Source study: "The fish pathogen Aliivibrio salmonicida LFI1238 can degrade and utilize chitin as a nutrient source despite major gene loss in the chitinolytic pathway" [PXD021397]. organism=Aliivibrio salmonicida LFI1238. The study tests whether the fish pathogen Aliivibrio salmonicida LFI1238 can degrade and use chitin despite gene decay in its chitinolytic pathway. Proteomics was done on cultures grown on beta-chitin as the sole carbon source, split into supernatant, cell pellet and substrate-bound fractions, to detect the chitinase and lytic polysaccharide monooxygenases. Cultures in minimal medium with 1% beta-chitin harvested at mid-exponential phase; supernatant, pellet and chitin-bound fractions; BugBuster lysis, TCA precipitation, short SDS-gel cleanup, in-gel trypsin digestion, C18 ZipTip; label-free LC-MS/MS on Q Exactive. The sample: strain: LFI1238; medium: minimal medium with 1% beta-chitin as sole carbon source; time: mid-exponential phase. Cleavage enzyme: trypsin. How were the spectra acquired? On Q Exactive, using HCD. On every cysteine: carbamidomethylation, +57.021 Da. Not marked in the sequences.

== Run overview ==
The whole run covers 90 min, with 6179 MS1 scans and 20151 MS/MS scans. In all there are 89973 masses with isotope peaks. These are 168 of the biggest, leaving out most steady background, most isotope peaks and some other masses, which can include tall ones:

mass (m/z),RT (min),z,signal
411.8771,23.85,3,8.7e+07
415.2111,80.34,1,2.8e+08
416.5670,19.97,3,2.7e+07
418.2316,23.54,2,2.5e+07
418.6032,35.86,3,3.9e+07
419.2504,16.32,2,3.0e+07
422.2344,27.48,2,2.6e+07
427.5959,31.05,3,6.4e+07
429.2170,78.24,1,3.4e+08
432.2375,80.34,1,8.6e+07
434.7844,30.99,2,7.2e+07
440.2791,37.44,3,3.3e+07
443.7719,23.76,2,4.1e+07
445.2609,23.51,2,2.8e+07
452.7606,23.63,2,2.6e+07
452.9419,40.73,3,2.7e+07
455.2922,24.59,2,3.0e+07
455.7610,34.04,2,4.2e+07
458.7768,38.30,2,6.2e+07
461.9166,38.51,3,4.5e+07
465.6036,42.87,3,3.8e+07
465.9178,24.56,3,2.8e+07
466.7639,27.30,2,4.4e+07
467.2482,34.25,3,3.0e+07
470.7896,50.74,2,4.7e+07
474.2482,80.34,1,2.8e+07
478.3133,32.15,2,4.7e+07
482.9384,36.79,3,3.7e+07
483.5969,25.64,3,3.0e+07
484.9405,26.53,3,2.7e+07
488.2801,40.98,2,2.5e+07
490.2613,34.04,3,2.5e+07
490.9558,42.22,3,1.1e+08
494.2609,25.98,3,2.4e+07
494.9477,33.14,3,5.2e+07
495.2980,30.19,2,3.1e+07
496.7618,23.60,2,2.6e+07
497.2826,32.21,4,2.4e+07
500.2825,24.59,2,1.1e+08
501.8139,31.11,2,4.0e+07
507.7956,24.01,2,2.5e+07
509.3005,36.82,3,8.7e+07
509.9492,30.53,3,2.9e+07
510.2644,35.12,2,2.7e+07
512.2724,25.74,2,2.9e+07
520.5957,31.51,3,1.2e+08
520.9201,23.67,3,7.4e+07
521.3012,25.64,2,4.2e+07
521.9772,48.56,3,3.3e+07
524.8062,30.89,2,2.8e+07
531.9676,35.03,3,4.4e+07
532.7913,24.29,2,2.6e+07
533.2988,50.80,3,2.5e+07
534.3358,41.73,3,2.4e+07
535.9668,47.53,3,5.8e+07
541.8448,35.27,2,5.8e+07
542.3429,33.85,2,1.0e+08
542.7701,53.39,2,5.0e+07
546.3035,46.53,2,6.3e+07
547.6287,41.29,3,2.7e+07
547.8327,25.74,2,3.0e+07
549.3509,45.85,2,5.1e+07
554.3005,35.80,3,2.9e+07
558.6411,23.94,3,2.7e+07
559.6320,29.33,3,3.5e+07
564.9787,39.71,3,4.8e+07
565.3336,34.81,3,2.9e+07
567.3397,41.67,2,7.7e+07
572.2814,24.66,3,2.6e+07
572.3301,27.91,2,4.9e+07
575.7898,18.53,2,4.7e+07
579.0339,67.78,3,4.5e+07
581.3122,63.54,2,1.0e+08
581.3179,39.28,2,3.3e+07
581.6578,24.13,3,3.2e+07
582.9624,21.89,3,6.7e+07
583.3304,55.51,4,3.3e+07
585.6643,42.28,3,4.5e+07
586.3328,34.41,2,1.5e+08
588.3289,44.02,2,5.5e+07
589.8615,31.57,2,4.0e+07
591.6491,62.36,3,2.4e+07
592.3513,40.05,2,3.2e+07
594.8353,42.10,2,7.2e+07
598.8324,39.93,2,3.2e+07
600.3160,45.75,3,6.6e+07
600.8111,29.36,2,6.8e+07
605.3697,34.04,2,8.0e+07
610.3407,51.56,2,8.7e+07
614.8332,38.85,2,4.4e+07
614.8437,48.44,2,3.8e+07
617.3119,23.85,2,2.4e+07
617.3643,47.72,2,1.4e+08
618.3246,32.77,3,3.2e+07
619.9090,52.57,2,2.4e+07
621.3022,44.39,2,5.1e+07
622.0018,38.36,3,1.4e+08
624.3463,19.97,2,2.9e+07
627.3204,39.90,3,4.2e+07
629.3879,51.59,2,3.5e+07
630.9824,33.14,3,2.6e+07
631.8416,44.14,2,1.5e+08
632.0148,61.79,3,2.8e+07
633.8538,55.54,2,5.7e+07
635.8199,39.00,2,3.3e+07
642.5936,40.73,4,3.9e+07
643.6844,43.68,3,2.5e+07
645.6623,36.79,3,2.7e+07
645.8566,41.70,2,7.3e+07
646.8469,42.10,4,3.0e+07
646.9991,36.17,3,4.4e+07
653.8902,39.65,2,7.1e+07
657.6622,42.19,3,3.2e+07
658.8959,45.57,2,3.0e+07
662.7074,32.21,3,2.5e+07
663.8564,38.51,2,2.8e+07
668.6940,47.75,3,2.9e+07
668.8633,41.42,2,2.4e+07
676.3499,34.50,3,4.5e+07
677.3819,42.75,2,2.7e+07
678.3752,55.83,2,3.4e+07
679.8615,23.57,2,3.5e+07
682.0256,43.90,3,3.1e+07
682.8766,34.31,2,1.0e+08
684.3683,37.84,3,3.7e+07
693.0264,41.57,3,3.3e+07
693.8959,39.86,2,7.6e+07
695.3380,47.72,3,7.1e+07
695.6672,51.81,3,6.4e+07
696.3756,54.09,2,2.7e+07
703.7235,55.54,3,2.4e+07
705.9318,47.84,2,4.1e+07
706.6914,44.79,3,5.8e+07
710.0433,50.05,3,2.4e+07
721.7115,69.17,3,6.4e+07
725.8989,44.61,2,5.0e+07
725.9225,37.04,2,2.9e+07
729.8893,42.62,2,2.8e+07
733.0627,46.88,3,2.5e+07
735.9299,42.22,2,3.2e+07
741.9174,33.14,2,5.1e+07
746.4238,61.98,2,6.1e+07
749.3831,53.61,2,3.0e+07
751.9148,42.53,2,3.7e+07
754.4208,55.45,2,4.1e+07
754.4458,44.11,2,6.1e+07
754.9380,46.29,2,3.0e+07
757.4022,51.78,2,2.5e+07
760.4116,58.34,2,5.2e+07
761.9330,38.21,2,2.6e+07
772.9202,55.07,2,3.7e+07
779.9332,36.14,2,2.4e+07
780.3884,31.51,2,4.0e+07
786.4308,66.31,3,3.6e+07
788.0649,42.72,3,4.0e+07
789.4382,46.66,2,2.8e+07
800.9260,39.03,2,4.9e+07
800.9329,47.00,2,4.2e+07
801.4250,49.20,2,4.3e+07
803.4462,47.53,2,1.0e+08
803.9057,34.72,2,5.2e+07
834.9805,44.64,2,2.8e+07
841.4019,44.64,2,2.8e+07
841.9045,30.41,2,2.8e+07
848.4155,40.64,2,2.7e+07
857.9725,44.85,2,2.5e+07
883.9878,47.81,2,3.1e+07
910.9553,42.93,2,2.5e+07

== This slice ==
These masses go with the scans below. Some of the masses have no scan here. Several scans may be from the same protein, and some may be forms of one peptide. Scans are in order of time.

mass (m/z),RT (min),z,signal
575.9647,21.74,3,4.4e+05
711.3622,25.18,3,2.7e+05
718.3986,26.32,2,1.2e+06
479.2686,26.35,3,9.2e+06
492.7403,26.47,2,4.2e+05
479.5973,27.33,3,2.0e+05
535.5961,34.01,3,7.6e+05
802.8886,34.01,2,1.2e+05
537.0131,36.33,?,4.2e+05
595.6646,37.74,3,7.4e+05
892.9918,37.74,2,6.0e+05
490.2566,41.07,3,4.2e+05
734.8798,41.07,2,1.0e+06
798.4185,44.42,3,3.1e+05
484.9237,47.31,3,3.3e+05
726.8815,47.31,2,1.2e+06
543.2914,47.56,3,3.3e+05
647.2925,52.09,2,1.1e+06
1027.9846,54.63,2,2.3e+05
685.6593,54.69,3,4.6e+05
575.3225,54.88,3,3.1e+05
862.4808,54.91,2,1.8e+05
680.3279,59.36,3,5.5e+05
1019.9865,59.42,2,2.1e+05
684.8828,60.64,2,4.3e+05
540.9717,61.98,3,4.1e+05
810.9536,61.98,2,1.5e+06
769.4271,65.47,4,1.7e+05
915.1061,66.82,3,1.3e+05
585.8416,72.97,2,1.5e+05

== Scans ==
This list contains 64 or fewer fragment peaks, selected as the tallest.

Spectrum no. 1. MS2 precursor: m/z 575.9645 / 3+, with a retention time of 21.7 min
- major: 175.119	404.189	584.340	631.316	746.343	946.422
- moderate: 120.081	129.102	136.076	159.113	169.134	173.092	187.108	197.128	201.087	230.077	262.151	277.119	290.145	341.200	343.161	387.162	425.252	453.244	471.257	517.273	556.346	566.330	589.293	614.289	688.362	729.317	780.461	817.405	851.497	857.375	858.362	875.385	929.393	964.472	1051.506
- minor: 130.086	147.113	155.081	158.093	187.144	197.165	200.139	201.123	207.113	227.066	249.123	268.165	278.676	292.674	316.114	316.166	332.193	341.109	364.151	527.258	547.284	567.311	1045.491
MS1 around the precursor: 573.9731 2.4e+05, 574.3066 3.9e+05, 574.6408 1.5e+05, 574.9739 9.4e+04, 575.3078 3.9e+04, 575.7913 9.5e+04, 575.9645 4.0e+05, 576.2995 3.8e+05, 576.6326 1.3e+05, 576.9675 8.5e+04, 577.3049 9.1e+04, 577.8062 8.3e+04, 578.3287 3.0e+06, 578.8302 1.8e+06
Annotated peaks: 158.093 -> y1-NH3; 169.134 -> int(PV-CO); 173.092 -> int(AE-CO); 175.119 -> y1; 197.128 -> int(PV); 201.087 -> int(AE); 230.077 -> int(ND); 268.165 -> int(PVA); 290.145 -> y2; 292.674 -> b5++; 316.114 -> int(AED); 332.193 -> b6-H2O++; 341.200 -> b6++; 343.161 -> int(IND); 387.162 -> y3-NH3; 404.189 -> y3; 453.244 -> b4-H2O; 471.257 -> b4; 517.273 -> y4; 556.346 -> a5; 566.330 -> b5-H2O; 567.311 -> b5-NH3; 584.340 -> b5; 614.289 -> y5-NH3; 631.316 -> y5; 729.317 -> y6-NH3; 746.343 -> y6; 780.461 -> b7; 851.497 -> b8; 857.375 -> y7-H2O; 858.362 -> y7-NH3; 875.385 -> y7; 929.393 -> y8-NH3; 946.422 -> y8; 1045.491 -> y9
Peptide matches:
1) KINDLPVAEDNINDR [0.99]
Protein: Exported protein (VSAL_I1793, B6ENI8)

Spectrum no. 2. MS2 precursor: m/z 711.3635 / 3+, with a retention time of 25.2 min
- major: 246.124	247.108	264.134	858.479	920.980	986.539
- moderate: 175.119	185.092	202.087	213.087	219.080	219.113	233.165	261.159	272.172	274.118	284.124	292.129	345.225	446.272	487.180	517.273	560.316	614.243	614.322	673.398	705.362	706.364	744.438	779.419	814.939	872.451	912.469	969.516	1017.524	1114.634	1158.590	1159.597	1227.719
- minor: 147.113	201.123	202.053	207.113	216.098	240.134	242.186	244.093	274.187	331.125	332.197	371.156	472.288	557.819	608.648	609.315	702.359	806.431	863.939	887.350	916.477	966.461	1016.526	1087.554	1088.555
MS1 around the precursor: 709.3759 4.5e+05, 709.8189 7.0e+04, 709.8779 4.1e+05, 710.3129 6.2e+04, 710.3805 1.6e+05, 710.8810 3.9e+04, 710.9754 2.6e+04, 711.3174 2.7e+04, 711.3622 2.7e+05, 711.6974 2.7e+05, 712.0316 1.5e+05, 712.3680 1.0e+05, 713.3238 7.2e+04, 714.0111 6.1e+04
Annotated peaks: 175.119 -> y1; 185.092 -> int(PD-CO); 213.087 -> int(PD); 216.098 -> int(NT); 242.186 -> int(LK); 244.093 -> int(NE); 264.134 -> a2; 274.118 -> b2-H2O; 274.187 -> y2; 284.124 -> int(PDA); 292.129 -> b2; 331.125 -> int(SNE); 345.225 -> y3; 371.156 -> int(PDAS); 446.272 -> y4; 487.180 -> b4-NH3; 557.819 -> y10++; 560.316 -> y5; 614.243 -> int(PDASNE); 614.322 -> y17+++; 673.398 -> y6; 705.362 -> p-H2O+++; 744.438 -> y7; 779.419 -> y14++; 806.431 -> y15-NH3++; 814.939 -> y15++; 858.479 -> y8; 863.939 -> y16-NH3++; 872.451 -> y16++; 887.350 -> b8-H2O; 912.469 -> y17-NH3++; 920.980 -> y17++; 969.516 -> y9-NH3; 986.539 -> y9; 1114.634 -> y10; 1227.719 -> y11
Peptide matches:
1) QYPDASNELKQNALNTAVR [0.99]
Protein: Exported protein (VSAL_I1793, B6ENI8)

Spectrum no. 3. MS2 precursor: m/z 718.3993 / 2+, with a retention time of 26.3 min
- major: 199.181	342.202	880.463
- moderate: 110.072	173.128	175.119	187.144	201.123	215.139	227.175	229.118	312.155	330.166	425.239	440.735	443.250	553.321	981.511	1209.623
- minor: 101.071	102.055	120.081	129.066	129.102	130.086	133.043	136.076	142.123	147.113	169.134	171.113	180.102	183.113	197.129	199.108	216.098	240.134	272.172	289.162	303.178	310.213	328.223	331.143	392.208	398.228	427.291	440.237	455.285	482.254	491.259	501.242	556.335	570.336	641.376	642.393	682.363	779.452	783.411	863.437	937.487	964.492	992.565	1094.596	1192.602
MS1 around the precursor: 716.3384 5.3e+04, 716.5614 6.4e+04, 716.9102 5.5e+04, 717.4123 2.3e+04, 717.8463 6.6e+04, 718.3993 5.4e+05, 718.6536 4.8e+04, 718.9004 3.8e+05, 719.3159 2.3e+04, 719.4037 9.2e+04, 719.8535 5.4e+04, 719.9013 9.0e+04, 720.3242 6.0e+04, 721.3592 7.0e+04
Annotated peaks: 101.071 -> Imm-Q; 102.055 -> Imm-E; 110.072 -> Imm-H; 171.113 -> int(TP-CO); 175.119 -> y1; 187.144 -> int(IT-CO); 197.129 -> int(IT-H2O); 199.108 -> int(TP); 199.181 -> a2; 201.123 -> int(LD-CO); 215.139 -> int(IT); 227.175 -> b2; 229.118 -> int(LD); 303.178 -> y2; 312.155 -> int(DIT-H2O); 330.166 -> int(DIT); 342.202 -> b3; 392.208 -> y6++; 427.291 -> a4; 440.237 -> y3; 440.735 -> y7++; 443.250 -> int(LDIT); 455.285 -> b4; 482.254 -> y8-H2O++; 491.259 -> y8++; 553.321 -> y4; 556.335 -> b5; 682.363 -> y5; 783.411 -> y6; 863.437 -> y7-NH3; 880.463 -> y7; 964.492 -> y8-NH3; 981.511 -> y8; 1094.596 -> y9; 1192.602 -> y10-NH3; 1209.623 -> y10
Peptide matches:
1) ILDITPTELHQR [0.99]
Protein: Fructose-1,6-bisphosphatase class 1 (fbp, B6EPV3)

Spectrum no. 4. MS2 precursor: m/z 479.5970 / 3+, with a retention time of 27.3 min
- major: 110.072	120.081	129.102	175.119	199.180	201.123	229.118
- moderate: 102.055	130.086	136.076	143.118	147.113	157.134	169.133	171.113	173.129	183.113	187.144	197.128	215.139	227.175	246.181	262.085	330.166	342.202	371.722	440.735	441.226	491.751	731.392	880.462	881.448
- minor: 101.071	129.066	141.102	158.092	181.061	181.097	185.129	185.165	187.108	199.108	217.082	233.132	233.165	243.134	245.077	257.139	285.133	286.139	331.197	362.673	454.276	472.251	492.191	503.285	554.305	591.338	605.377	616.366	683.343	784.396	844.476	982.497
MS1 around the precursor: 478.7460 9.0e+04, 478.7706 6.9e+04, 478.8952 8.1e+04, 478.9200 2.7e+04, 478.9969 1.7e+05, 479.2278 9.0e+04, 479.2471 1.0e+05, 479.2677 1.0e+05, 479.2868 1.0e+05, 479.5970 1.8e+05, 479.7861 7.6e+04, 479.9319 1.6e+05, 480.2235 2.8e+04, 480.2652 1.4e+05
Against scan 3, the neutral mass is about 0.99 Da heavier. Recurring here: that scan's b2, b3 and y1. Moved by the same mass: that scan's y4 to 554.305, y5 to 683.343, y6 to 784.396, y7 to 881.448, y8 to 982.497.
Annotated peaks: 102.055 -> Imm-E; 110.072 -> Imm-H; 158.092 -> y1-NH3; 175.119 -> y1; 199.180 -> a2; 227.175 -> b2; 330.166 -> int(DIT); 342.202 -> b3; 491.751 -> y8++; 554.305 -> y4; 683.343 -> y5; 784.396 -> y6; 881.448 -> y7; 982.497 -> y8
Peptide matches:
1) ILDITPTELHQ[Deamidated]R [0.95]
Protein: Fructose-1,6-bisphosphatase class 1 (fbp, B6EPV3)

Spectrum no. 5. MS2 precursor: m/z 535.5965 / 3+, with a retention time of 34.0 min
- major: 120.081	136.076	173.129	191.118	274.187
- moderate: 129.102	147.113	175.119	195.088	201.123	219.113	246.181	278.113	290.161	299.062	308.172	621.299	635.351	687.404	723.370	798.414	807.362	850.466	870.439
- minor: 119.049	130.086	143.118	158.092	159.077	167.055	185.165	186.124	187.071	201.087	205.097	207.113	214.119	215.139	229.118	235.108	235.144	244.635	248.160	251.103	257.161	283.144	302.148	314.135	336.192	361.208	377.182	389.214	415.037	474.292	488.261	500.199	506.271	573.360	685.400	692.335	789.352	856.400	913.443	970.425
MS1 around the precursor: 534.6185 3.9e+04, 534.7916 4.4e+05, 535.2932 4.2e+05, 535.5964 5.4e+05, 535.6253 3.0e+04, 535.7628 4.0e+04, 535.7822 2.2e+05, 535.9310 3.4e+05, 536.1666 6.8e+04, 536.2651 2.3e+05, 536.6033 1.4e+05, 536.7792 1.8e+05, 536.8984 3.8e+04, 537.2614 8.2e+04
Annotated peaks: 120.081 -> Imm-F; 136.076 -> Imm-Y; 158.092 -> y1-NH3; 159.077 -> int(DA-CO); 175.119 -> y1; 187.071 -> int(DA); 195.088 -> b2; 244.635 -> b5-H2O++; 257.161 -> y2-NH3; 274.187 -> y2; 290.161 -> b3-H2O; 302.148 -> b6-H2O++; 308.172 -> b3; 314.135 -> int(PTD); 389.214 -> y3; 488.261 -> b5-H2O; 500.199 -> int(PTDAD); 506.271 -> b5; 621.299 -> b6; 635.351 -> y5; 692.335 -> b7; 789.352 -> b8-H2O; 798.414 -> y6; 807.362 -> b8; 913.443 -> y7; 970.425 -> b9
Peptide matches:
1) HGLPTDADYVFDVR [0.99]
Protein: Nucleotide-binding protein VSAL_I0495 (VSAL_I0495, B6EM99)
Probably mixed in: AFYNVIDVK, charge 2, m/z 534.79; its peaks: 147.113 -> y1; 219.113 -> b2; 246.181 -> y2; 361.208 -> y3; 474.292 -> y4; 573.360 -> y5; 687.404 -> y6; 850.466 -> y7

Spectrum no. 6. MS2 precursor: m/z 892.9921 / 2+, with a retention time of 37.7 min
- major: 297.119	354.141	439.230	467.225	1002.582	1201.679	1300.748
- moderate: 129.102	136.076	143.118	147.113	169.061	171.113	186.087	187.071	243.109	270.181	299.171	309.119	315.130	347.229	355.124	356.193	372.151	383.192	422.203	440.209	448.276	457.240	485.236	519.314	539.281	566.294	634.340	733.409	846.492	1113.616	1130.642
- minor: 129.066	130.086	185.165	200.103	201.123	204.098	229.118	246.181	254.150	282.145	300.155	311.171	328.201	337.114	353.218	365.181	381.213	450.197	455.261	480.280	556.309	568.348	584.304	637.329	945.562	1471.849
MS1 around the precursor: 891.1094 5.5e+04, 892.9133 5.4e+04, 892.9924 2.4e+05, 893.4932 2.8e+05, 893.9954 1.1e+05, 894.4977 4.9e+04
Annotated peaks: 129.102 -> y1-H2O; 130.086 -> y1-NH3; 143.118 -> int(GI-CO); 147.113 -> y1; 169.061 -> b2-H2O; 171.113 -> int(GI); 186.087 -> int(GQ); 187.071 -> b2; 200.103 -> int(AQ); 201.123 -> int(TV); 243.109 -> int(GQG); 246.181 -> y2; 270.181 -> int(GIV); 297.119 -> b3-H2O; 299.171 -> int(QGI); 315.130 -> b3; 347.229 -> y3; 354.141 -> b4-H2O; 355.124 -> b4-NH3; 356.193 -> int(GQGI); 372.151 -> b4; 448.276 -> y4; 457.240 -> a5; 467.225 -> b5-H2O; 485.236 -> b5; 519.314 -> y5; 556.309 -> a6; 566.294 -> b6-H2O; 584.304 -> b6; 634.340 -> y6; 637.329 -> b7-H2O; 733.409 -> y7; 846.492 -> y8; 945.562 -> y9; 1002.582 -> y10; 1113.616 -> y11-NH3; 1130.642 -> y11; 1201.679 -> y12; 1300.748 -> y13
Peptide matches:
1) EGQGIVAQGVLVDATTVK [0.99]
Protein: Cytochrome c-type biogenesis protein CcmE (ccmE, B6EJ35)

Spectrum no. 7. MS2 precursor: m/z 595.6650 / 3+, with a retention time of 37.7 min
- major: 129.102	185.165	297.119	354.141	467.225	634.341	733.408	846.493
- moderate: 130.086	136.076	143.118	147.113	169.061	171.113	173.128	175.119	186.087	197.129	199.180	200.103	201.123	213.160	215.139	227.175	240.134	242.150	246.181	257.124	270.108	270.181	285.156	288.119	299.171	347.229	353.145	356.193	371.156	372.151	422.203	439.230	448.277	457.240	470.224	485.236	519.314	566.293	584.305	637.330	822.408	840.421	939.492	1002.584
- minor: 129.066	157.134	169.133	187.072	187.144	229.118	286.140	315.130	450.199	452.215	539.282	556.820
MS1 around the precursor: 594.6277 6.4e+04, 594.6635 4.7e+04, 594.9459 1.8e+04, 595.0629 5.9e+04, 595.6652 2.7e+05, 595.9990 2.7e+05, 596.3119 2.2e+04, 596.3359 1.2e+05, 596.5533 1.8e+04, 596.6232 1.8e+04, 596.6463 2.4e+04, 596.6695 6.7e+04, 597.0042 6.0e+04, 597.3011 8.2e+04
Same neutral mass as scan 6, in a different charge state and at about the same time. Shared peaks include that scan's y2, y3, y4, y5, y6, y7, y8 and y10.
Annotated peaks: 129.102 -> y1-H2O; 130.086 -> y1-NH3; 143.118 -> int(GI-CO); 147.113 -> y1; 169.061 -> b2-H2O; 171.113 -> int(GI); 173.128 -> int(TV-CO); 185.165 -> int(IV-CO); 186.087 -> int(GQ); 187.072 -> b2; 200.103 -> int(AQ); 201.123 -> int(TV); 213.160 -> int(IV); 246.181 -> y2; 257.124 -> int(AQG); 270.108 -> int(DAT-H2O); 270.181 -> int(GIV); 285.156 -> int(QGV); 286.140 -> int(VDA); 288.119 -> int(DAT); 297.119 -> b3-H2O; 299.171 -> int(QGI); 315.130 -> b3; 347.229 -> y3; 354.141 -> b4-H2O; 356.193 -> int(GQGI); 372.151 -> b4; 448.277 -> y4; 457.240 -> a5; 467.225 -> b5-H2O; 485.236 -> b5; 519.314 -> y5; 556.820 -> y11-H2O++; 566.293 -> b6-H2O; 584.305 -> b6; 634.341 -> y6; 637.330 -> b7-H2O; 733.408 -> y7; 822.408 -> b9-H2O; 840.421 -> b9; 846.493 -> y8; 939.492 -> b10; 1002.584 -> y10
Peptide matches:
1) EGQGIVAQGVLVDATTVK [0.99]
Protein: Cytochrome c-type biogenesis protein CcmE (ccmE, B6EJ35)

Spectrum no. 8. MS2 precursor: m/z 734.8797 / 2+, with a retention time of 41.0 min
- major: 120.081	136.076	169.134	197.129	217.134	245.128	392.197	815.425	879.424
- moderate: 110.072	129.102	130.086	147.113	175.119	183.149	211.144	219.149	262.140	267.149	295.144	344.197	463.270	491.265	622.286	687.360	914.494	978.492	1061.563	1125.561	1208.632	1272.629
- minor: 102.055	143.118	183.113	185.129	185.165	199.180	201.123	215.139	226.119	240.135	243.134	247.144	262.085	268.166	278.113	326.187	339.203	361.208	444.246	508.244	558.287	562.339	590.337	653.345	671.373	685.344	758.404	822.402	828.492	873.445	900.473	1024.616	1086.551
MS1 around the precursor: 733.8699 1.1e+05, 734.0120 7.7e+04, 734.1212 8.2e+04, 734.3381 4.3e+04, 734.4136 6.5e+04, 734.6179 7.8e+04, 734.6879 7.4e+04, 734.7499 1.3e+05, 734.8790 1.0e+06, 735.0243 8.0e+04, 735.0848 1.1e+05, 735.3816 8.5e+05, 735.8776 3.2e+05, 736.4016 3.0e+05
Annotated peaks: 120.081 -> Imm-F; 129.102 -> y1-H2O; 130.086 -> y1-NH3; 147.113 -> y1; 169.134 -> a2; 183.113 -> int(SI-H2O); 197.129 -> b2; 201.123 -> int(SI); 217.134 -> int(PF-CO); 219.149 -> int(FV-CO); 245.128 -> int(PF); 247.144 -> int(FV); 262.085 -> int(NM[Oxidation]); 262.140 -> y2; 267.149 -> int(FF-CO); 295.144 -> int(FF); 326.187 -> b3-H2O; 344.197 -> b3; 361.208 -> y3; 392.197 -> int(PFF); 444.246 -> y4-CH4SO; 463.270 -> a4; 491.265 -> b4; 508.244 -> y4; 558.287 -> y5-CH4SO; 562.339 -> a5; 590.337 -> b5; 622.286 -> y5; 653.345 -> y12-CH4SO++; 671.373 -> y6-CH4SO; 685.344 -> y12++; 758.404 -> y7-CH4SO; 815.425 -> y8-CH4SO; 822.402 -> y7; 879.424 -> y8; 914.494 -> y9-CH4SO; 978.492 -> y9; 1061.563 -> y10-CH4SO; 1125.561 -> y10; 1208.632 -> y11-CH4SO; 1272.629 -> y11
Peptide matches:
1) VPFFVGSINM[Oxidation]VDK [0.99]
Protein: Fructose-1,6-bisphosphatase class 1 (fbp, B6EPV3)

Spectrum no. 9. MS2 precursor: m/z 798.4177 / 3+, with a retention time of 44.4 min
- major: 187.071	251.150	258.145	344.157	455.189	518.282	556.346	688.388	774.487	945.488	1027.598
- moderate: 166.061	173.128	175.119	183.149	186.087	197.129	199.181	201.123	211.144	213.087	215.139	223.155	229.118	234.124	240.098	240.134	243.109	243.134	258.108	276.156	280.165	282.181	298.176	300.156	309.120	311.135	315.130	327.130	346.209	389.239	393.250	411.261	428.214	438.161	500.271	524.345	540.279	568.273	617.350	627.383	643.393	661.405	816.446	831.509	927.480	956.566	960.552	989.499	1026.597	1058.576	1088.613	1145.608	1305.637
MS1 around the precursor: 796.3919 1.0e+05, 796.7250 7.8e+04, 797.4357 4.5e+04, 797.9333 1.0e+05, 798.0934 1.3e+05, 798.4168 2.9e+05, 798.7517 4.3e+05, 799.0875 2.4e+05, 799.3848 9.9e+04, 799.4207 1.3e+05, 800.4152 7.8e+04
Annotated peaks: 173.128 -> int(LS-CO); 183.149 -> int(PL-CO); 187.071 -> int(GE); 201.123 -> int(LS); 211.144 -> int(PL); 215.139 -> int(LE-CO); 223.155 -> a2; 229.118 -> int(VE); 240.098 -> int(EQ-H2O); 243.134 -> int(LE); 251.150 -> b2; 258.108 -> int(EQ); 258.145 -> y2-H2O; 276.156 -> y2; 280.165 -> int(PLS-H2O); 298.176 -> int(PLS); 300.156 -> int(IGE); 315.130 -> int(GEQ); 389.239 -> y3; 411.261 -> int(PLSL); 428.214 -> int(IGEQ); 500.271 -> y4-H2O; 518.282 -> y4; 524.345 -> int(PLSLI); 617.350 -> y5; 643.393 -> b6-H2O; 661.405 -> b6; 688.388 -> y6; 774.487 -> b7; 816.446 -> y7; 831.509 -> b8; 927.480 -> y8-H2O; 945.488 -> y8; 960.552 -> b9; 1058.576 -> y9; 1088.613 -> b10; 1145.608 -> y10; 1305.637 -> y11
Peptide matches:
1) LHPLSLIGEQCSLEQAVELEK [0.99]
Protein: Nucleotide-binding protein VSAL_I0495 (VSAL_I0495, B6EM99)

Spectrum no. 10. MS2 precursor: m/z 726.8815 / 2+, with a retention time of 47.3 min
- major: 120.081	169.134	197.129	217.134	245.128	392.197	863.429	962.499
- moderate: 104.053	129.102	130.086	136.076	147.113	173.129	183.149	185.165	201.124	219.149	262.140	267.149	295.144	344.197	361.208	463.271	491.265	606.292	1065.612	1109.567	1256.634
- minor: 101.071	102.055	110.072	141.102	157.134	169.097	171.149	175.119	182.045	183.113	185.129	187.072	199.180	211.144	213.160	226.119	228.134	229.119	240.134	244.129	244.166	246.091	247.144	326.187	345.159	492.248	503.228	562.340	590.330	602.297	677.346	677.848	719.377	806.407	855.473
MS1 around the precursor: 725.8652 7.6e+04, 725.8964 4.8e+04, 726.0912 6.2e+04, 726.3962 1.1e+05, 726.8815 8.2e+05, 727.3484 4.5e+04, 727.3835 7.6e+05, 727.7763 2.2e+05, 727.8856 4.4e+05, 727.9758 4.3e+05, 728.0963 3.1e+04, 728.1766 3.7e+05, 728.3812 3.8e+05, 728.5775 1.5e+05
Compared with scan 8, this peptide measures about 16.00 Da lighter. Shared peaks include that scan's b2, b3, b4, b5, y1, y2 and y3. Shifted by that mass: that scan's y4 to 492.248, y5 to 606.292, y7 to 806.407, y8 to 863.429, y9 to 962.499.
Annotated peaks: 104.053 -> Imm-M; 120.081 -> Imm-F; 129.102 -> y1-H2O; 130.086 -> y1-NH3; 147.113 -> y1; 169.134 -> a2; 173.129 -> int(SI-CO); 183.113 -> int(SI-H2O); 197.129 -> b2; 201.124 -> int(SI); 217.134 -> int(PF-CO); 219.149 -> int(FV-CO); 228.134 -> int(IN); 244.129 -> y2-H2O; 245.128 -> int(PF); 246.091 -> int(NM); 247.144 -> int(FV); 262.140 -> y2; 267.149 -> int(FF-CO); 295.144 -> int(FF); 326.187 -> b3-H2O; 344.197 -> b3; 345.159 -> int(NMV); 361.208 -> y3; 392.197 -> int(PFF); 463.271 -> a4; 491.265 -> b4; 492.248 -> y4; 562.340 -> a5; 590.330 -> b5; 606.292 -> y5; 677.346 -> y12++; 677.848 -> y12++ 13C; 719.377 -> y6; 806.407 -> y7; 863.429 -> y8; 962.499 -> y9; 1109.567 -> y10; 1256.634 -> y11
Peptide matches:
1) VPFFVGSINMVDK [0.99]
Protein: Fructose-1,6-bisphosphatase class 1 (fbp, B6EPV3)

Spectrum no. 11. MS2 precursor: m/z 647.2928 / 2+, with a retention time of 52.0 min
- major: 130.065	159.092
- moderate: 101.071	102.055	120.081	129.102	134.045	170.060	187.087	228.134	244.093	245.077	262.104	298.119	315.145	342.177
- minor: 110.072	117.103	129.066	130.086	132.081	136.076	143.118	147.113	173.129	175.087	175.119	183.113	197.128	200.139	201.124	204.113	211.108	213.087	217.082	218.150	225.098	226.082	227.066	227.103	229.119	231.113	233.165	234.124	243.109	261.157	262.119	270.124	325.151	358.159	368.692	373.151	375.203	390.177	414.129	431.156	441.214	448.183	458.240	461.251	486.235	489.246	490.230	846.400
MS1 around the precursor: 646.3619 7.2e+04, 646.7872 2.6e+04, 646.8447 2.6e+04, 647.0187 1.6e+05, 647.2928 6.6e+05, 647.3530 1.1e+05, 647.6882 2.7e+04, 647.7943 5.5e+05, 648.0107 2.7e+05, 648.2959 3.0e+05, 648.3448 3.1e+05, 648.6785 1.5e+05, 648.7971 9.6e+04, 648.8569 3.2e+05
Annotated peaks: 101.071 -> Imm-Q; 102.055 -> Imm-E; 120.081 -> Imm-F; 134.045 -> y1; 159.092 -> Imm-W; 200.139 -> a2; 201.124 -> int(LD-CO); 211.108 -> b2-NH3; 228.134 -> b2; 229.119 -> int(LD); 234.124 -> int(NF-CO); 243.109 -> int(QN); 244.093 -> y2-H2O; 245.077 -> y2-NH3; 262.104 -> y2; 262.119 -> int(NF); 315.145 -> int(WQ); 325.151 -> b3-NH3; 342.177 -> b3; 358.159 -> int(LDE); 375.203 -> int(NFL); 390.177 -> int(QNF); 431.156 -> y3-NH3; 448.183 -> y3; 461.251 -> a4; 489.246 -> b4; 490.230 -> int(NFLD); 846.400 -> b7
Peptide matches:
1) VQNFLDEWQD [0.99]
Protein: Fructose-1,6-bisphosphatase class 1 (fbp, B6EPV3)

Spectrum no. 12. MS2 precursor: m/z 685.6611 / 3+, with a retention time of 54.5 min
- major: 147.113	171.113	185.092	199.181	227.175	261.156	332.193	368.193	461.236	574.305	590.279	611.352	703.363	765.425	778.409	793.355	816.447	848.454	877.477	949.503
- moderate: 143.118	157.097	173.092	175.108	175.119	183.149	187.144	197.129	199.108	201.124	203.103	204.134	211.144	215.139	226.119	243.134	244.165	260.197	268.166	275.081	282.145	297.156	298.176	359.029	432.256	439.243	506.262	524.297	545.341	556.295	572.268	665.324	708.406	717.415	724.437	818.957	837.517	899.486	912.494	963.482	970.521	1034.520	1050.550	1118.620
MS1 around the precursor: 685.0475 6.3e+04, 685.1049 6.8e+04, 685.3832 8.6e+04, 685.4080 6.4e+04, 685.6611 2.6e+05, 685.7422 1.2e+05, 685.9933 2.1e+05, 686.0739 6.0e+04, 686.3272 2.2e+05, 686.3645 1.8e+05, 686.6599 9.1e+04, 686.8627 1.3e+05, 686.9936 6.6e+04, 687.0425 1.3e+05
Annotated peaks: 147.113 -> y1; 199.181 -> a2; 204.134 -> y2; 227.175 -> b2; 261.156 -> y3; 332.193 -> y4; 461.236 -> y5; 572.268 -> y6-H2O; 590.279 -> y6; 703.363 -> y7; 793.355 -> b6; 816.447 -> y8; 899.486 -> y9-CH4SO; 963.482 -> y9; 970.521 -> y10-CH4SO; 1034.520 -> y10
Peptide matches:
1) LLYECNPMAM[Oxidation]LIEEAGGK [0.99]
Protein: Fructose-1,6-bisphosphatase class 1 (fbp, B6EPV3)
Probably mixed in: HVLEADLVIGAVLIPGAAAPK, charge 3, m/z 685.41; its peaks: 244.165 -> y2; 611.352 -> y7; 665.324 -> b6; 724.437 -> y8; 778.409 -> b7; 837.517 -> y9; 877.477 -> b8; 1118.620 -> b11

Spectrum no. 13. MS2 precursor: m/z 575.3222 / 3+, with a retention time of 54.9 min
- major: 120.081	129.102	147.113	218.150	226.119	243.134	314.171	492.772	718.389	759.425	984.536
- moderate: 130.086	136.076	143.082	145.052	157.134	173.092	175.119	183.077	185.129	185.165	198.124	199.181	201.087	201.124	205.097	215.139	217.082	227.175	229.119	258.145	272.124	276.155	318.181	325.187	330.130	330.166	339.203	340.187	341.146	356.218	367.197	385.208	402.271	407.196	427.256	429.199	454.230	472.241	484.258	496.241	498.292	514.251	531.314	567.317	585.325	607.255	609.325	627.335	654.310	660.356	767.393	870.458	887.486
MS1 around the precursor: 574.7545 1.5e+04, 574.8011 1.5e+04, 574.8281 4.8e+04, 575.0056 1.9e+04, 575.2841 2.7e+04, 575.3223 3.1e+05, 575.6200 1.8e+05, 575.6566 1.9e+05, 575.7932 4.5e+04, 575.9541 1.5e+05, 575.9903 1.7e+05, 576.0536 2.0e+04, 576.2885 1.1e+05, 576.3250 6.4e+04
Annotated peaks: 129.102 -> y1-H2O; 130.086 -> y1-NH3; 143.082 -> int(AA); 147.113 -> y1; 157.134 -> int(AL-CO); 173.092 -> a2; 183.077 -> b2-H2O; 185.129 -> int(AL); 198.124 -> int(PQ-CO); 199.181 -> int(LL-CO); 201.087 -> b2; 201.124 -> y2-NH3; 215.139 -> int(LE-CO); 218.150 -> y2; 226.119 -> int(PQ); 227.175 -> int(LL); 229.119 -> int(VE); 243.134 -> int(LE); 272.124 -> b3; 314.171 -> int(ALE); 325.187 -> int(PQV); 330.130 -> int(EEA); 339.203 -> int(LPQ); 356.218 -> int(LEL); 367.197 -> b4-H2O; 385.208 -> b4; 402.271 -> y4; 427.256 -> int(ALEL); 429.199 -> int(VEEA); 454.230 -> int(PQVE); 484.258 -> y9-NH3++; 492.772 -> y9++; 496.241 -> b5-H2O; 514.251 -> b5; 531.314 -> y5; 609.325 -> b6-H2O; 627.335 -> b6; 654.310 -> int(PQVEEA); 660.356 -> y6; 759.425 -> y7; 870.458 -> y8-NH3; 887.486 -> y8; 984.536 -> y9
Peptide matches:
1) EAALELLPQVEEAIAK [0.99]
Protein: DUF2797 domain-containing protein (VSAL_II0658, B6ERS8)

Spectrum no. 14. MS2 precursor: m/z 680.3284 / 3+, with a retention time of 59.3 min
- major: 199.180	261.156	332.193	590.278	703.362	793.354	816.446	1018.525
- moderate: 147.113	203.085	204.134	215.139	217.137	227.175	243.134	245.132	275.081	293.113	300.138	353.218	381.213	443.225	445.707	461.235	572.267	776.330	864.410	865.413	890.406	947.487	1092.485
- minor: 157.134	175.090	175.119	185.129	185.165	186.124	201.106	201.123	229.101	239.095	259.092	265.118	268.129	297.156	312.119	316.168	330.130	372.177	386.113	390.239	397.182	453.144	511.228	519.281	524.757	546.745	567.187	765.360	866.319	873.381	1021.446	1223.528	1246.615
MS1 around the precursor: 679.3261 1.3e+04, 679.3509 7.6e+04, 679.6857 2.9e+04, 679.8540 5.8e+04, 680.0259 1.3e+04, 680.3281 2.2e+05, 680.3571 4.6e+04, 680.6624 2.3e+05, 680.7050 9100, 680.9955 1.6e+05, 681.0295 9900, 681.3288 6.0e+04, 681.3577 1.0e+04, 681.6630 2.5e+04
Relative to scan 12, the neutral mass is about 16.00 Da lighter. Shared peaks include scan 12's y1, y2, y3, y4, y5, y6, y7 and y8. Shifted by that mass: that scan's y9 to 947.487, y10 to 1018.525.
Annotated peaks: 147.113 -> y1; 175.090 -> int(MA-CO); 186.124 -> y2-H2O; 199.180 -> a2; 201.106 -> int(PM-CO); 203.085 -> int(MA); 204.134 -> y2; 215.139 -> int(IE-CO); 217.137 -> int(ML-CO); 227.175 -> b2; 229.101 -> int(PM); 243.134 -> int(IE); 245.132 -> int(ML); 259.092 -> int(EE); 261.156 -> y3; 265.118 -> int(YE-CO); 275.081 -> int(CN); 293.113 -> int(YE); 300.138 -> int(PMA); 312.119 -> int(EEA-H2O); 316.168 -> int(AML); 330.130 -> int(EEA); 332.193 -> y4; 372.177 -> int(IEE); 390.239 -> b3; 443.225 -> y5-H2O; 453.144 -> int(YEC); 461.235 -> y5; 519.281 -> b4; 567.187 -> int(YECN); 572.267 -> y6-H2O; 590.278 -> y6; 703.362 -> y7; 765.360 -> a6; 776.330 -> b6-NH3; 793.354 -> b6; 816.446 -> y8; 873.381 -> b7-NH3; 890.406 -> b7; 947.487 -> y9; 1018.525 -> y10; 1021.446 -> b8; 1092.485 -> b9; 1223.528 -> b10; 1246.615 -> y12
Peptide matches:
1) LLYECNPMAMLIEEAGGK [0.99]
Protein: Fructose-1,6-bisphosphatase class 1 (fbp, B6EPV3)

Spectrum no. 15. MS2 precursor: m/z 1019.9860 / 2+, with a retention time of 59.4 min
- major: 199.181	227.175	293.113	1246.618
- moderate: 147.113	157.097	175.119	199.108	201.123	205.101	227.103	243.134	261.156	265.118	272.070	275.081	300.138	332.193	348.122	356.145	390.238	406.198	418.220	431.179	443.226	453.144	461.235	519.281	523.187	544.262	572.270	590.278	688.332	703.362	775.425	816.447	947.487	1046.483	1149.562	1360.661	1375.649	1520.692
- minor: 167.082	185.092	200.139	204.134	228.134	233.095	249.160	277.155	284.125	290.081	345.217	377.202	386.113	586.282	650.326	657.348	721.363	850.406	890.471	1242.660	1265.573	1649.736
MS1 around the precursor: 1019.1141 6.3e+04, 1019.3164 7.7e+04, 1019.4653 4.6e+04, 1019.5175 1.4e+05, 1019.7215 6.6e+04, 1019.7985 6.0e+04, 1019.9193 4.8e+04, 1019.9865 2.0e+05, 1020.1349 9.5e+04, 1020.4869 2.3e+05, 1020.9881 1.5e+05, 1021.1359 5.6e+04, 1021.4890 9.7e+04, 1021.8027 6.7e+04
Same neutral mass as scan 14, at another charge and at about the same time. Recurring here: that scan's y3, y4, y5, y6, y7, y8, y9 and y12.
Annotated peaks: 147.113 -> y1; 199.181 -> a2; 204.134 -> y2; 227.175 -> b2; 243.134 -> int(IE); 249.160 -> int(LY-CO); 261.156 -> y3; 265.118 -> int(YE-CO); 272.070 -> int(EC-H2O); 275.081 -> int(CN); 277.155 -> int(LY); 290.081 -> int(EC); 293.113 -> int(YE); 300.138 -> int(PMA); 332.193 -> y4; 390.238 -> b3; 406.198 -> int(LYE); 431.179 -> int(PMAM); 443.226 -> y5-H2O; 453.144 -> int(YEC); 461.235 -> y5; 519.281 -> b4; 544.262 -> int(PMAML); 572.270 -> y6-H2O; 590.278 -> y6; 657.348 -> int(PMAMLI); 703.362 -> y7; 816.447 -> y8; 947.487 -> y9; 1149.562 -> y11; 1246.618 -> y12; 1360.661 -> y13; 1520.692 -> y14; 1649.736 -> y15
Peptide matches:
1) LLYECNPMAMLIEEAGGK [0.99]
Protein: Fructose-1,6-bisphosphatase class 1 (fbp, B6EPV3)

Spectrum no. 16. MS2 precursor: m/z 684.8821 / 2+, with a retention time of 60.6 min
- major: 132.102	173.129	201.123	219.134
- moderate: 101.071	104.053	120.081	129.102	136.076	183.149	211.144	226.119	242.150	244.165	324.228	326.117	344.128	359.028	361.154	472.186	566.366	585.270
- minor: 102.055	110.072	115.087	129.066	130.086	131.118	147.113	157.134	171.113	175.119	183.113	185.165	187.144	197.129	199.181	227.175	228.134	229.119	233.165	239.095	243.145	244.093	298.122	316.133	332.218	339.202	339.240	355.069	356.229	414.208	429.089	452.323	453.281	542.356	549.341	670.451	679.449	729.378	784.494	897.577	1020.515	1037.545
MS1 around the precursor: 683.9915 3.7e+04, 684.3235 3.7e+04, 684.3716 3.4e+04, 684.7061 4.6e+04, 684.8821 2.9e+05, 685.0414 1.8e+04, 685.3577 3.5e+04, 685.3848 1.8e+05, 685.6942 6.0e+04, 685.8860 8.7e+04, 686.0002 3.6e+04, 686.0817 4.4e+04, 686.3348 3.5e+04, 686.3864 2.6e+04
Annotated peaks: 132.102 -> y1; 201.123 -> y2-H2O; 219.134 -> y2; 324.228 -> int(PII); 332.218 -> y3; 339.240 -> int(KPI); 356.229 -> int(LNK); 361.154 -> b3; 414.208 -> b7++; 452.323 -> int(KPII); 453.281 -> int(LNKP); 472.186 -> b4; 542.356 -> y5; 585.270 -> b5; 670.451 -> y6; 784.494 -> y7; 897.577 -> y8; 1020.515 -> b9-NH3; 1037.545 -> b9
Peptide matches:
1) CSLQ[Ammonia-loss]LNKPIISL [0.35]
2) something else [0.65]
Protein: Exported protein (VSAL_I1793, B6ENI8), if the peptide is right

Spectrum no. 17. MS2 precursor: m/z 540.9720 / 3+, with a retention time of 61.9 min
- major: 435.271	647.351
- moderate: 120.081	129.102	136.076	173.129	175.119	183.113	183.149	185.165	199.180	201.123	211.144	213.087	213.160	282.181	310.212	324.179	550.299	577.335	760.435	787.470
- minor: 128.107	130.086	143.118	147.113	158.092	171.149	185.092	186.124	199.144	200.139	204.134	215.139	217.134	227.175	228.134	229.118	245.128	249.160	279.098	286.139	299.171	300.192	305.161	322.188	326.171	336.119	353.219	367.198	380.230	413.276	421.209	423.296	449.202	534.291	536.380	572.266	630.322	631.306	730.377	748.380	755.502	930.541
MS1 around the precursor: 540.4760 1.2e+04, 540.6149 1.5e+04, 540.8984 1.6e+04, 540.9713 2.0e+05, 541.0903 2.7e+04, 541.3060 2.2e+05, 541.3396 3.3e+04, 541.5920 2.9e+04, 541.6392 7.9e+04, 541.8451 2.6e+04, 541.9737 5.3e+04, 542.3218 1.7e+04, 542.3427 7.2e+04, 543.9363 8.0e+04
Annotated peaks: 120.081 -> Imm-F; 136.076 -> Imm-Y; 158.092 -> y1-NH3; 173.129 -> a2; 175.119 -> y1; 183.113 -> b2-H2O; 183.149 -> int(LP-CO); 185.092 -> int(PD-CO); 185.165 -> int(VI-CO); 199.180 -> int(IL-CO); 201.123 -> b2; 211.144 -> int(LP); 213.087 -> int(PD); 213.160 -> int(VI); 227.175 -> int(IL); 229.118 -> int(DL); 279.098 -> int(YD); 282.181 -> b3-H2O; 286.139 -> int(DGI); 300.192 -> b3; 305.161 -> y2-NH3; 322.188 -> y2; 324.179 -> y5++; 326.171 -> int(LPD); 336.119 -> int(YDG); 413.276 -> b4; 435.271 -> y3; 449.202 -> int(IYDG); 550.299 -> y4; 630.322 -> y5-NH3; 647.351 -> y5; 730.377 -> b7-H2O; 760.435 -> y6; 930.541 -> y8
Peptide matches:
1) VTVIYDGILPDLFR [0.99]
Protein: Cytochrome c-type biogenesis protein CcmE (ccmE, B6EJ35)

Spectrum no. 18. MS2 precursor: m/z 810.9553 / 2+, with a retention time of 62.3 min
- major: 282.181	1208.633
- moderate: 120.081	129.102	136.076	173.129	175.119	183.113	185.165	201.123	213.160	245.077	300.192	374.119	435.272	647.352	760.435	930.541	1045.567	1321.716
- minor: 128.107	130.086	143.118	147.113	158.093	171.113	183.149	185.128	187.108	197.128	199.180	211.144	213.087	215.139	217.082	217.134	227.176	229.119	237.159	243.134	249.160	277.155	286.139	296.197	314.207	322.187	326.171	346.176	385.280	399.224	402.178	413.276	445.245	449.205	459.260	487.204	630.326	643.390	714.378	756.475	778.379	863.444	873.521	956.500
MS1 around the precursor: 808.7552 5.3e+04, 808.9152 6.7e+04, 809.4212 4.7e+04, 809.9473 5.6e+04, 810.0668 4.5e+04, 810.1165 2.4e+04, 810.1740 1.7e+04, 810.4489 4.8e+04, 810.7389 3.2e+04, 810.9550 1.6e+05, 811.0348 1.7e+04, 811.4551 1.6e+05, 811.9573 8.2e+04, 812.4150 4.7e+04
Same neutral mass as scan 17, in a different charge state and at about the same time. Shared peaks include that scan's b3, b4, y1, y2, y3, y5, y6 and y8.
Annotated peaks: 120.081 -> Imm-F; 136.076 -> Imm-Y; 143.118 -> int(GI-CO); 158.093 -> y1-NH3; 171.113 -> int(GI); 173.129 -> a2; 175.119 -> y1; 183.113 -> b2-H2O; 183.149 -> int(LP-CO); 185.165 -> int(VI-CO); 199.180 -> int(IL-CO); 201.123 -> b2; 211.144 -> int(LP); 213.087 -> int(PD); 213.160 -> int(VI); 227.176 -> int(IL); 229.119 -> int(DL); 249.160 -> int(IY-CO); 277.155 -> int(IY); 282.181 -> b3-H2O; 286.139 -> int(DGI); 296.197 -> int(TVI-H2O); 300.192 -> b3; 314.207 -> int(TVI); 322.187 -> y2; 326.171 -> int(LPD); 385.280 -> a4; 399.224 -> int(DGIL); 413.276 -> b4; 435.272 -> y3; 449.205 -> int(IYDG); 630.326 -> y5-NH3; 647.352 -> y5; 760.435 -> y6; 873.521 -> y7; 930.541 -> y8; 1045.567 -> y9; 1208.633 -> y10; 1321.716 -> y11
Peptide matches:
1) VTVIYDGILPDLFR [0.99]
Protein: Cytochrome c-type biogenesis protein CcmE (ccmE, B6EJ35)

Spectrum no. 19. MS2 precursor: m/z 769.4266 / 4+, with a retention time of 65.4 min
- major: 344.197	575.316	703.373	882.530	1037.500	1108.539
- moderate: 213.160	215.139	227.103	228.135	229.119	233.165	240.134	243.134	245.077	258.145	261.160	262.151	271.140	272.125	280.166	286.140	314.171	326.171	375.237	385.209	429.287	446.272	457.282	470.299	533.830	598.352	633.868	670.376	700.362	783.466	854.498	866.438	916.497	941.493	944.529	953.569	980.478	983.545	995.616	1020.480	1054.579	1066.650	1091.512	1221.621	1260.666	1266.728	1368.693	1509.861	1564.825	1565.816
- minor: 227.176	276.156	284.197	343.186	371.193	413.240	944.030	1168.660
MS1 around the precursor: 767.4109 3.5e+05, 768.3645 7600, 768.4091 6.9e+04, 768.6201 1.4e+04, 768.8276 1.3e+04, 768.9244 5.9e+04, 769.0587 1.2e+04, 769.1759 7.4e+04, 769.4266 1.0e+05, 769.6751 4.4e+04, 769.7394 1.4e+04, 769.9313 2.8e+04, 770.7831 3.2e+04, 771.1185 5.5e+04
Annotated peaks: 227.176 -> b2; 575.316 -> y10++; 1054.579 -> b19-NH3++
Peptide matches:
1) LLLETVDNALLHLYM[Oxidation]AVAKATQFMPKK [0.40]
2) LLLETVDNALLHLYMAVAKATQFM[Oxidation]PKK [0.20]
3) something else [0.40]
Protein: DUF2913 family protein (VSAL_I0062, B6EP11), if the peptide is right

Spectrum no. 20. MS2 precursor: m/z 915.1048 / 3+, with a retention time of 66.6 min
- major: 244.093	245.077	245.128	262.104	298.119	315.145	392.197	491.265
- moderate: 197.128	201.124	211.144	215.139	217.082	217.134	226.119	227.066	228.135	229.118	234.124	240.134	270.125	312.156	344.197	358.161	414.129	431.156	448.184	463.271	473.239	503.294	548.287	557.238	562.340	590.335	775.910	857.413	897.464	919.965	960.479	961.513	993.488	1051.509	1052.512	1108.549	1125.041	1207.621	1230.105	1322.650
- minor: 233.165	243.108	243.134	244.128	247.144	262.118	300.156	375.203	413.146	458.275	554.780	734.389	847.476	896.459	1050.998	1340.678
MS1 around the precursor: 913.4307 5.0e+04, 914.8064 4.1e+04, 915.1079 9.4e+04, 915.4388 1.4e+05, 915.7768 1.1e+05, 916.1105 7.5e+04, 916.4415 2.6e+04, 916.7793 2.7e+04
Compared with scan 8, this peptide measures about 1274.55 Da heavier. Shared peaks include that scan's b2, b3, b4 and b5.
Annotated peaks: 197.128 -> b2; 226.119 -> int(VGS-H2O); 244.093 -> y2-H2O; 244.128 -> int(VGS); 245.077 -> y2-NH3; 262.104 -> y2; 344.197 -> b3; 358.161 -> int(LDE); 375.203 -> int(NFL); 392.197 -> int(PFF); 431.156 -> y3-NH3; 448.184 -> y3; 463.271 -> a4; 491.265 -> b4; 548.287 -> int(PFFVG); 562.340 -> a5; 590.335 -> b5; 734.389 -> b7; 847.476 -> b8; 896.459 -> b16++; 961.513 -> b9; 1108.549 -> b10; 1207.621 -> b11; 1322.650 -> b12
Peptide matches:
1) VPFFVGSINM[Oxidation]VDKVQNFLDEWQD [0.99]
Protein: Fructose-1,6-bisphosphatase class 1 (fbp, B6EPV3)

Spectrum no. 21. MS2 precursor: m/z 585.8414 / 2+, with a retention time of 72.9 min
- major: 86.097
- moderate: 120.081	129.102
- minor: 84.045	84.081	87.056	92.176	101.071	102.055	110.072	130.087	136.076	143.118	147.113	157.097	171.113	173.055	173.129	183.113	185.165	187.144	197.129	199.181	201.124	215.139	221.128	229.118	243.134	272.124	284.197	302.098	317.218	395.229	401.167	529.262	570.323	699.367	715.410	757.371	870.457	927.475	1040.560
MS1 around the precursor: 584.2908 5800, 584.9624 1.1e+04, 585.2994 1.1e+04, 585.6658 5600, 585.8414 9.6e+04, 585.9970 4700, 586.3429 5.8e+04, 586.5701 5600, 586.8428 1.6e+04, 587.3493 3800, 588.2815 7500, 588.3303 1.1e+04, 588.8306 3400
Annotated peaks: no assignments
Peptide matches: not identified

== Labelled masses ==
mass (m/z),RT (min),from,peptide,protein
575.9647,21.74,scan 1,KINDLPVAEDNINDR,Exported protein (B6ENI8)
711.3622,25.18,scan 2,QYPDASNELKQNALNTAVR,Exported protein (B6ENI8)
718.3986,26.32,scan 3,ILDITPTELHQR,fbp
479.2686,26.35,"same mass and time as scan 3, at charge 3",ILDITPTELHQR,fbp
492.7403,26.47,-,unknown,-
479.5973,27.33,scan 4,ILDITPTELHQ[Deamidated]R,fbp
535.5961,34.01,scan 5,HGLPTDADYVFDVR,VSAL_I0495
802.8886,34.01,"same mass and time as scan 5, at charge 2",HGLPTDADYVFDVR,VSAL_I0495
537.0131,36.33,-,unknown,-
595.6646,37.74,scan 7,EGQGIVAQGVLVDATTVK,ccmE
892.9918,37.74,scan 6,EGQGIVAQGVLVDATTVK,ccmE
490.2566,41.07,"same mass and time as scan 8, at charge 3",VPFFVGSINM[Oxidation]VDK,fbp
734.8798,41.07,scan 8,VPFFVGSINM[Oxidation]VDK,fbp
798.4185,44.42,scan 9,LHPLSLIGEQCSLEQAVELEK,VSAL_I0495
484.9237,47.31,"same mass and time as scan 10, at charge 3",VPFFVGSINMVDK,fbp
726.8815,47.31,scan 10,VPFFVGSINMVDK,fbp
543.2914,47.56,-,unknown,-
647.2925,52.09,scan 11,VQNFLDEWQD,fbp
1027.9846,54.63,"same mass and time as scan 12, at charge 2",LLYECNPMAM[Oxidation]LIEEAGGK,fbp
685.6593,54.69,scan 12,LLYECNPMAM[Oxidation]LIEEAGGK,fbp
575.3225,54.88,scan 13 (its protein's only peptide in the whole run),EAALELLPQVEEAIAK,DUF2797 domain-containing protein (B6ERS8) (rests on one peptide)
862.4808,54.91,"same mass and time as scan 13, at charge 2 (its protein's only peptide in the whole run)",EAALELLPQVEEAIAK,DUF2797 domain-containing protein (B6ERS8) (rests on one peptide)
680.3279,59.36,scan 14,LLYECNPMAMLIEEAGGK,fbp
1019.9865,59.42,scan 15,LLYECNPMAMLIEEAGGK,fbp
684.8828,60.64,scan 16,CSLQ[Ammonia-loss]LNKPIISL (only a guess),"Exported protein (B6ENI8), if the peptide is right"
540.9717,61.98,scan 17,VTVIYDGILPDLFR,ccmE
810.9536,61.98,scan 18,VTVIYDGILPDLFR,ccmE
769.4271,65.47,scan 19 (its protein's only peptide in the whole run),LLLETVDNALLHLYM[Oxidation]AVAKATQFMPKK (only a guess),"DUF2913 family protein (B6EP11), if the peptide is right (rests on one peptide)"
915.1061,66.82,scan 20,VPFFVGSINM[Oxidation]VDKVQNFLDEWQD,fbp
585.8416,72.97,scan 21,unknown,-

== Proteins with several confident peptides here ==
- Scans 1 and 2: 2 peptides of Exported protein (VSAL_I1793, B6ENI8). These scans cover residues 47-65 and 144-158 of its 354 residues. Scan 16 may belong here too.
- Scans 3, 4, 8, 10, 11, 12, 14, 15 and 20: 5 peptides of Fructose-1,6-bisphosphatase class 1 (fbp, B6EPV3). These scans cover residues 277-294 and 302-336 of its 336 residues.
- Scans 5 and 9: 2 peptides of Nucleotide-binding protein VSAL_I0495 (VSAL_I0495, B6EM99). These scans cover residues 102-122 and 173-186 of its 284 residues.
- Scans 6, 7, 17 and 18: 2 peptides of Cytochrome c-type biogenesis protein CcmE (ccmE, B6EJ35). These scans cover residues 90-121 of its 146 residues.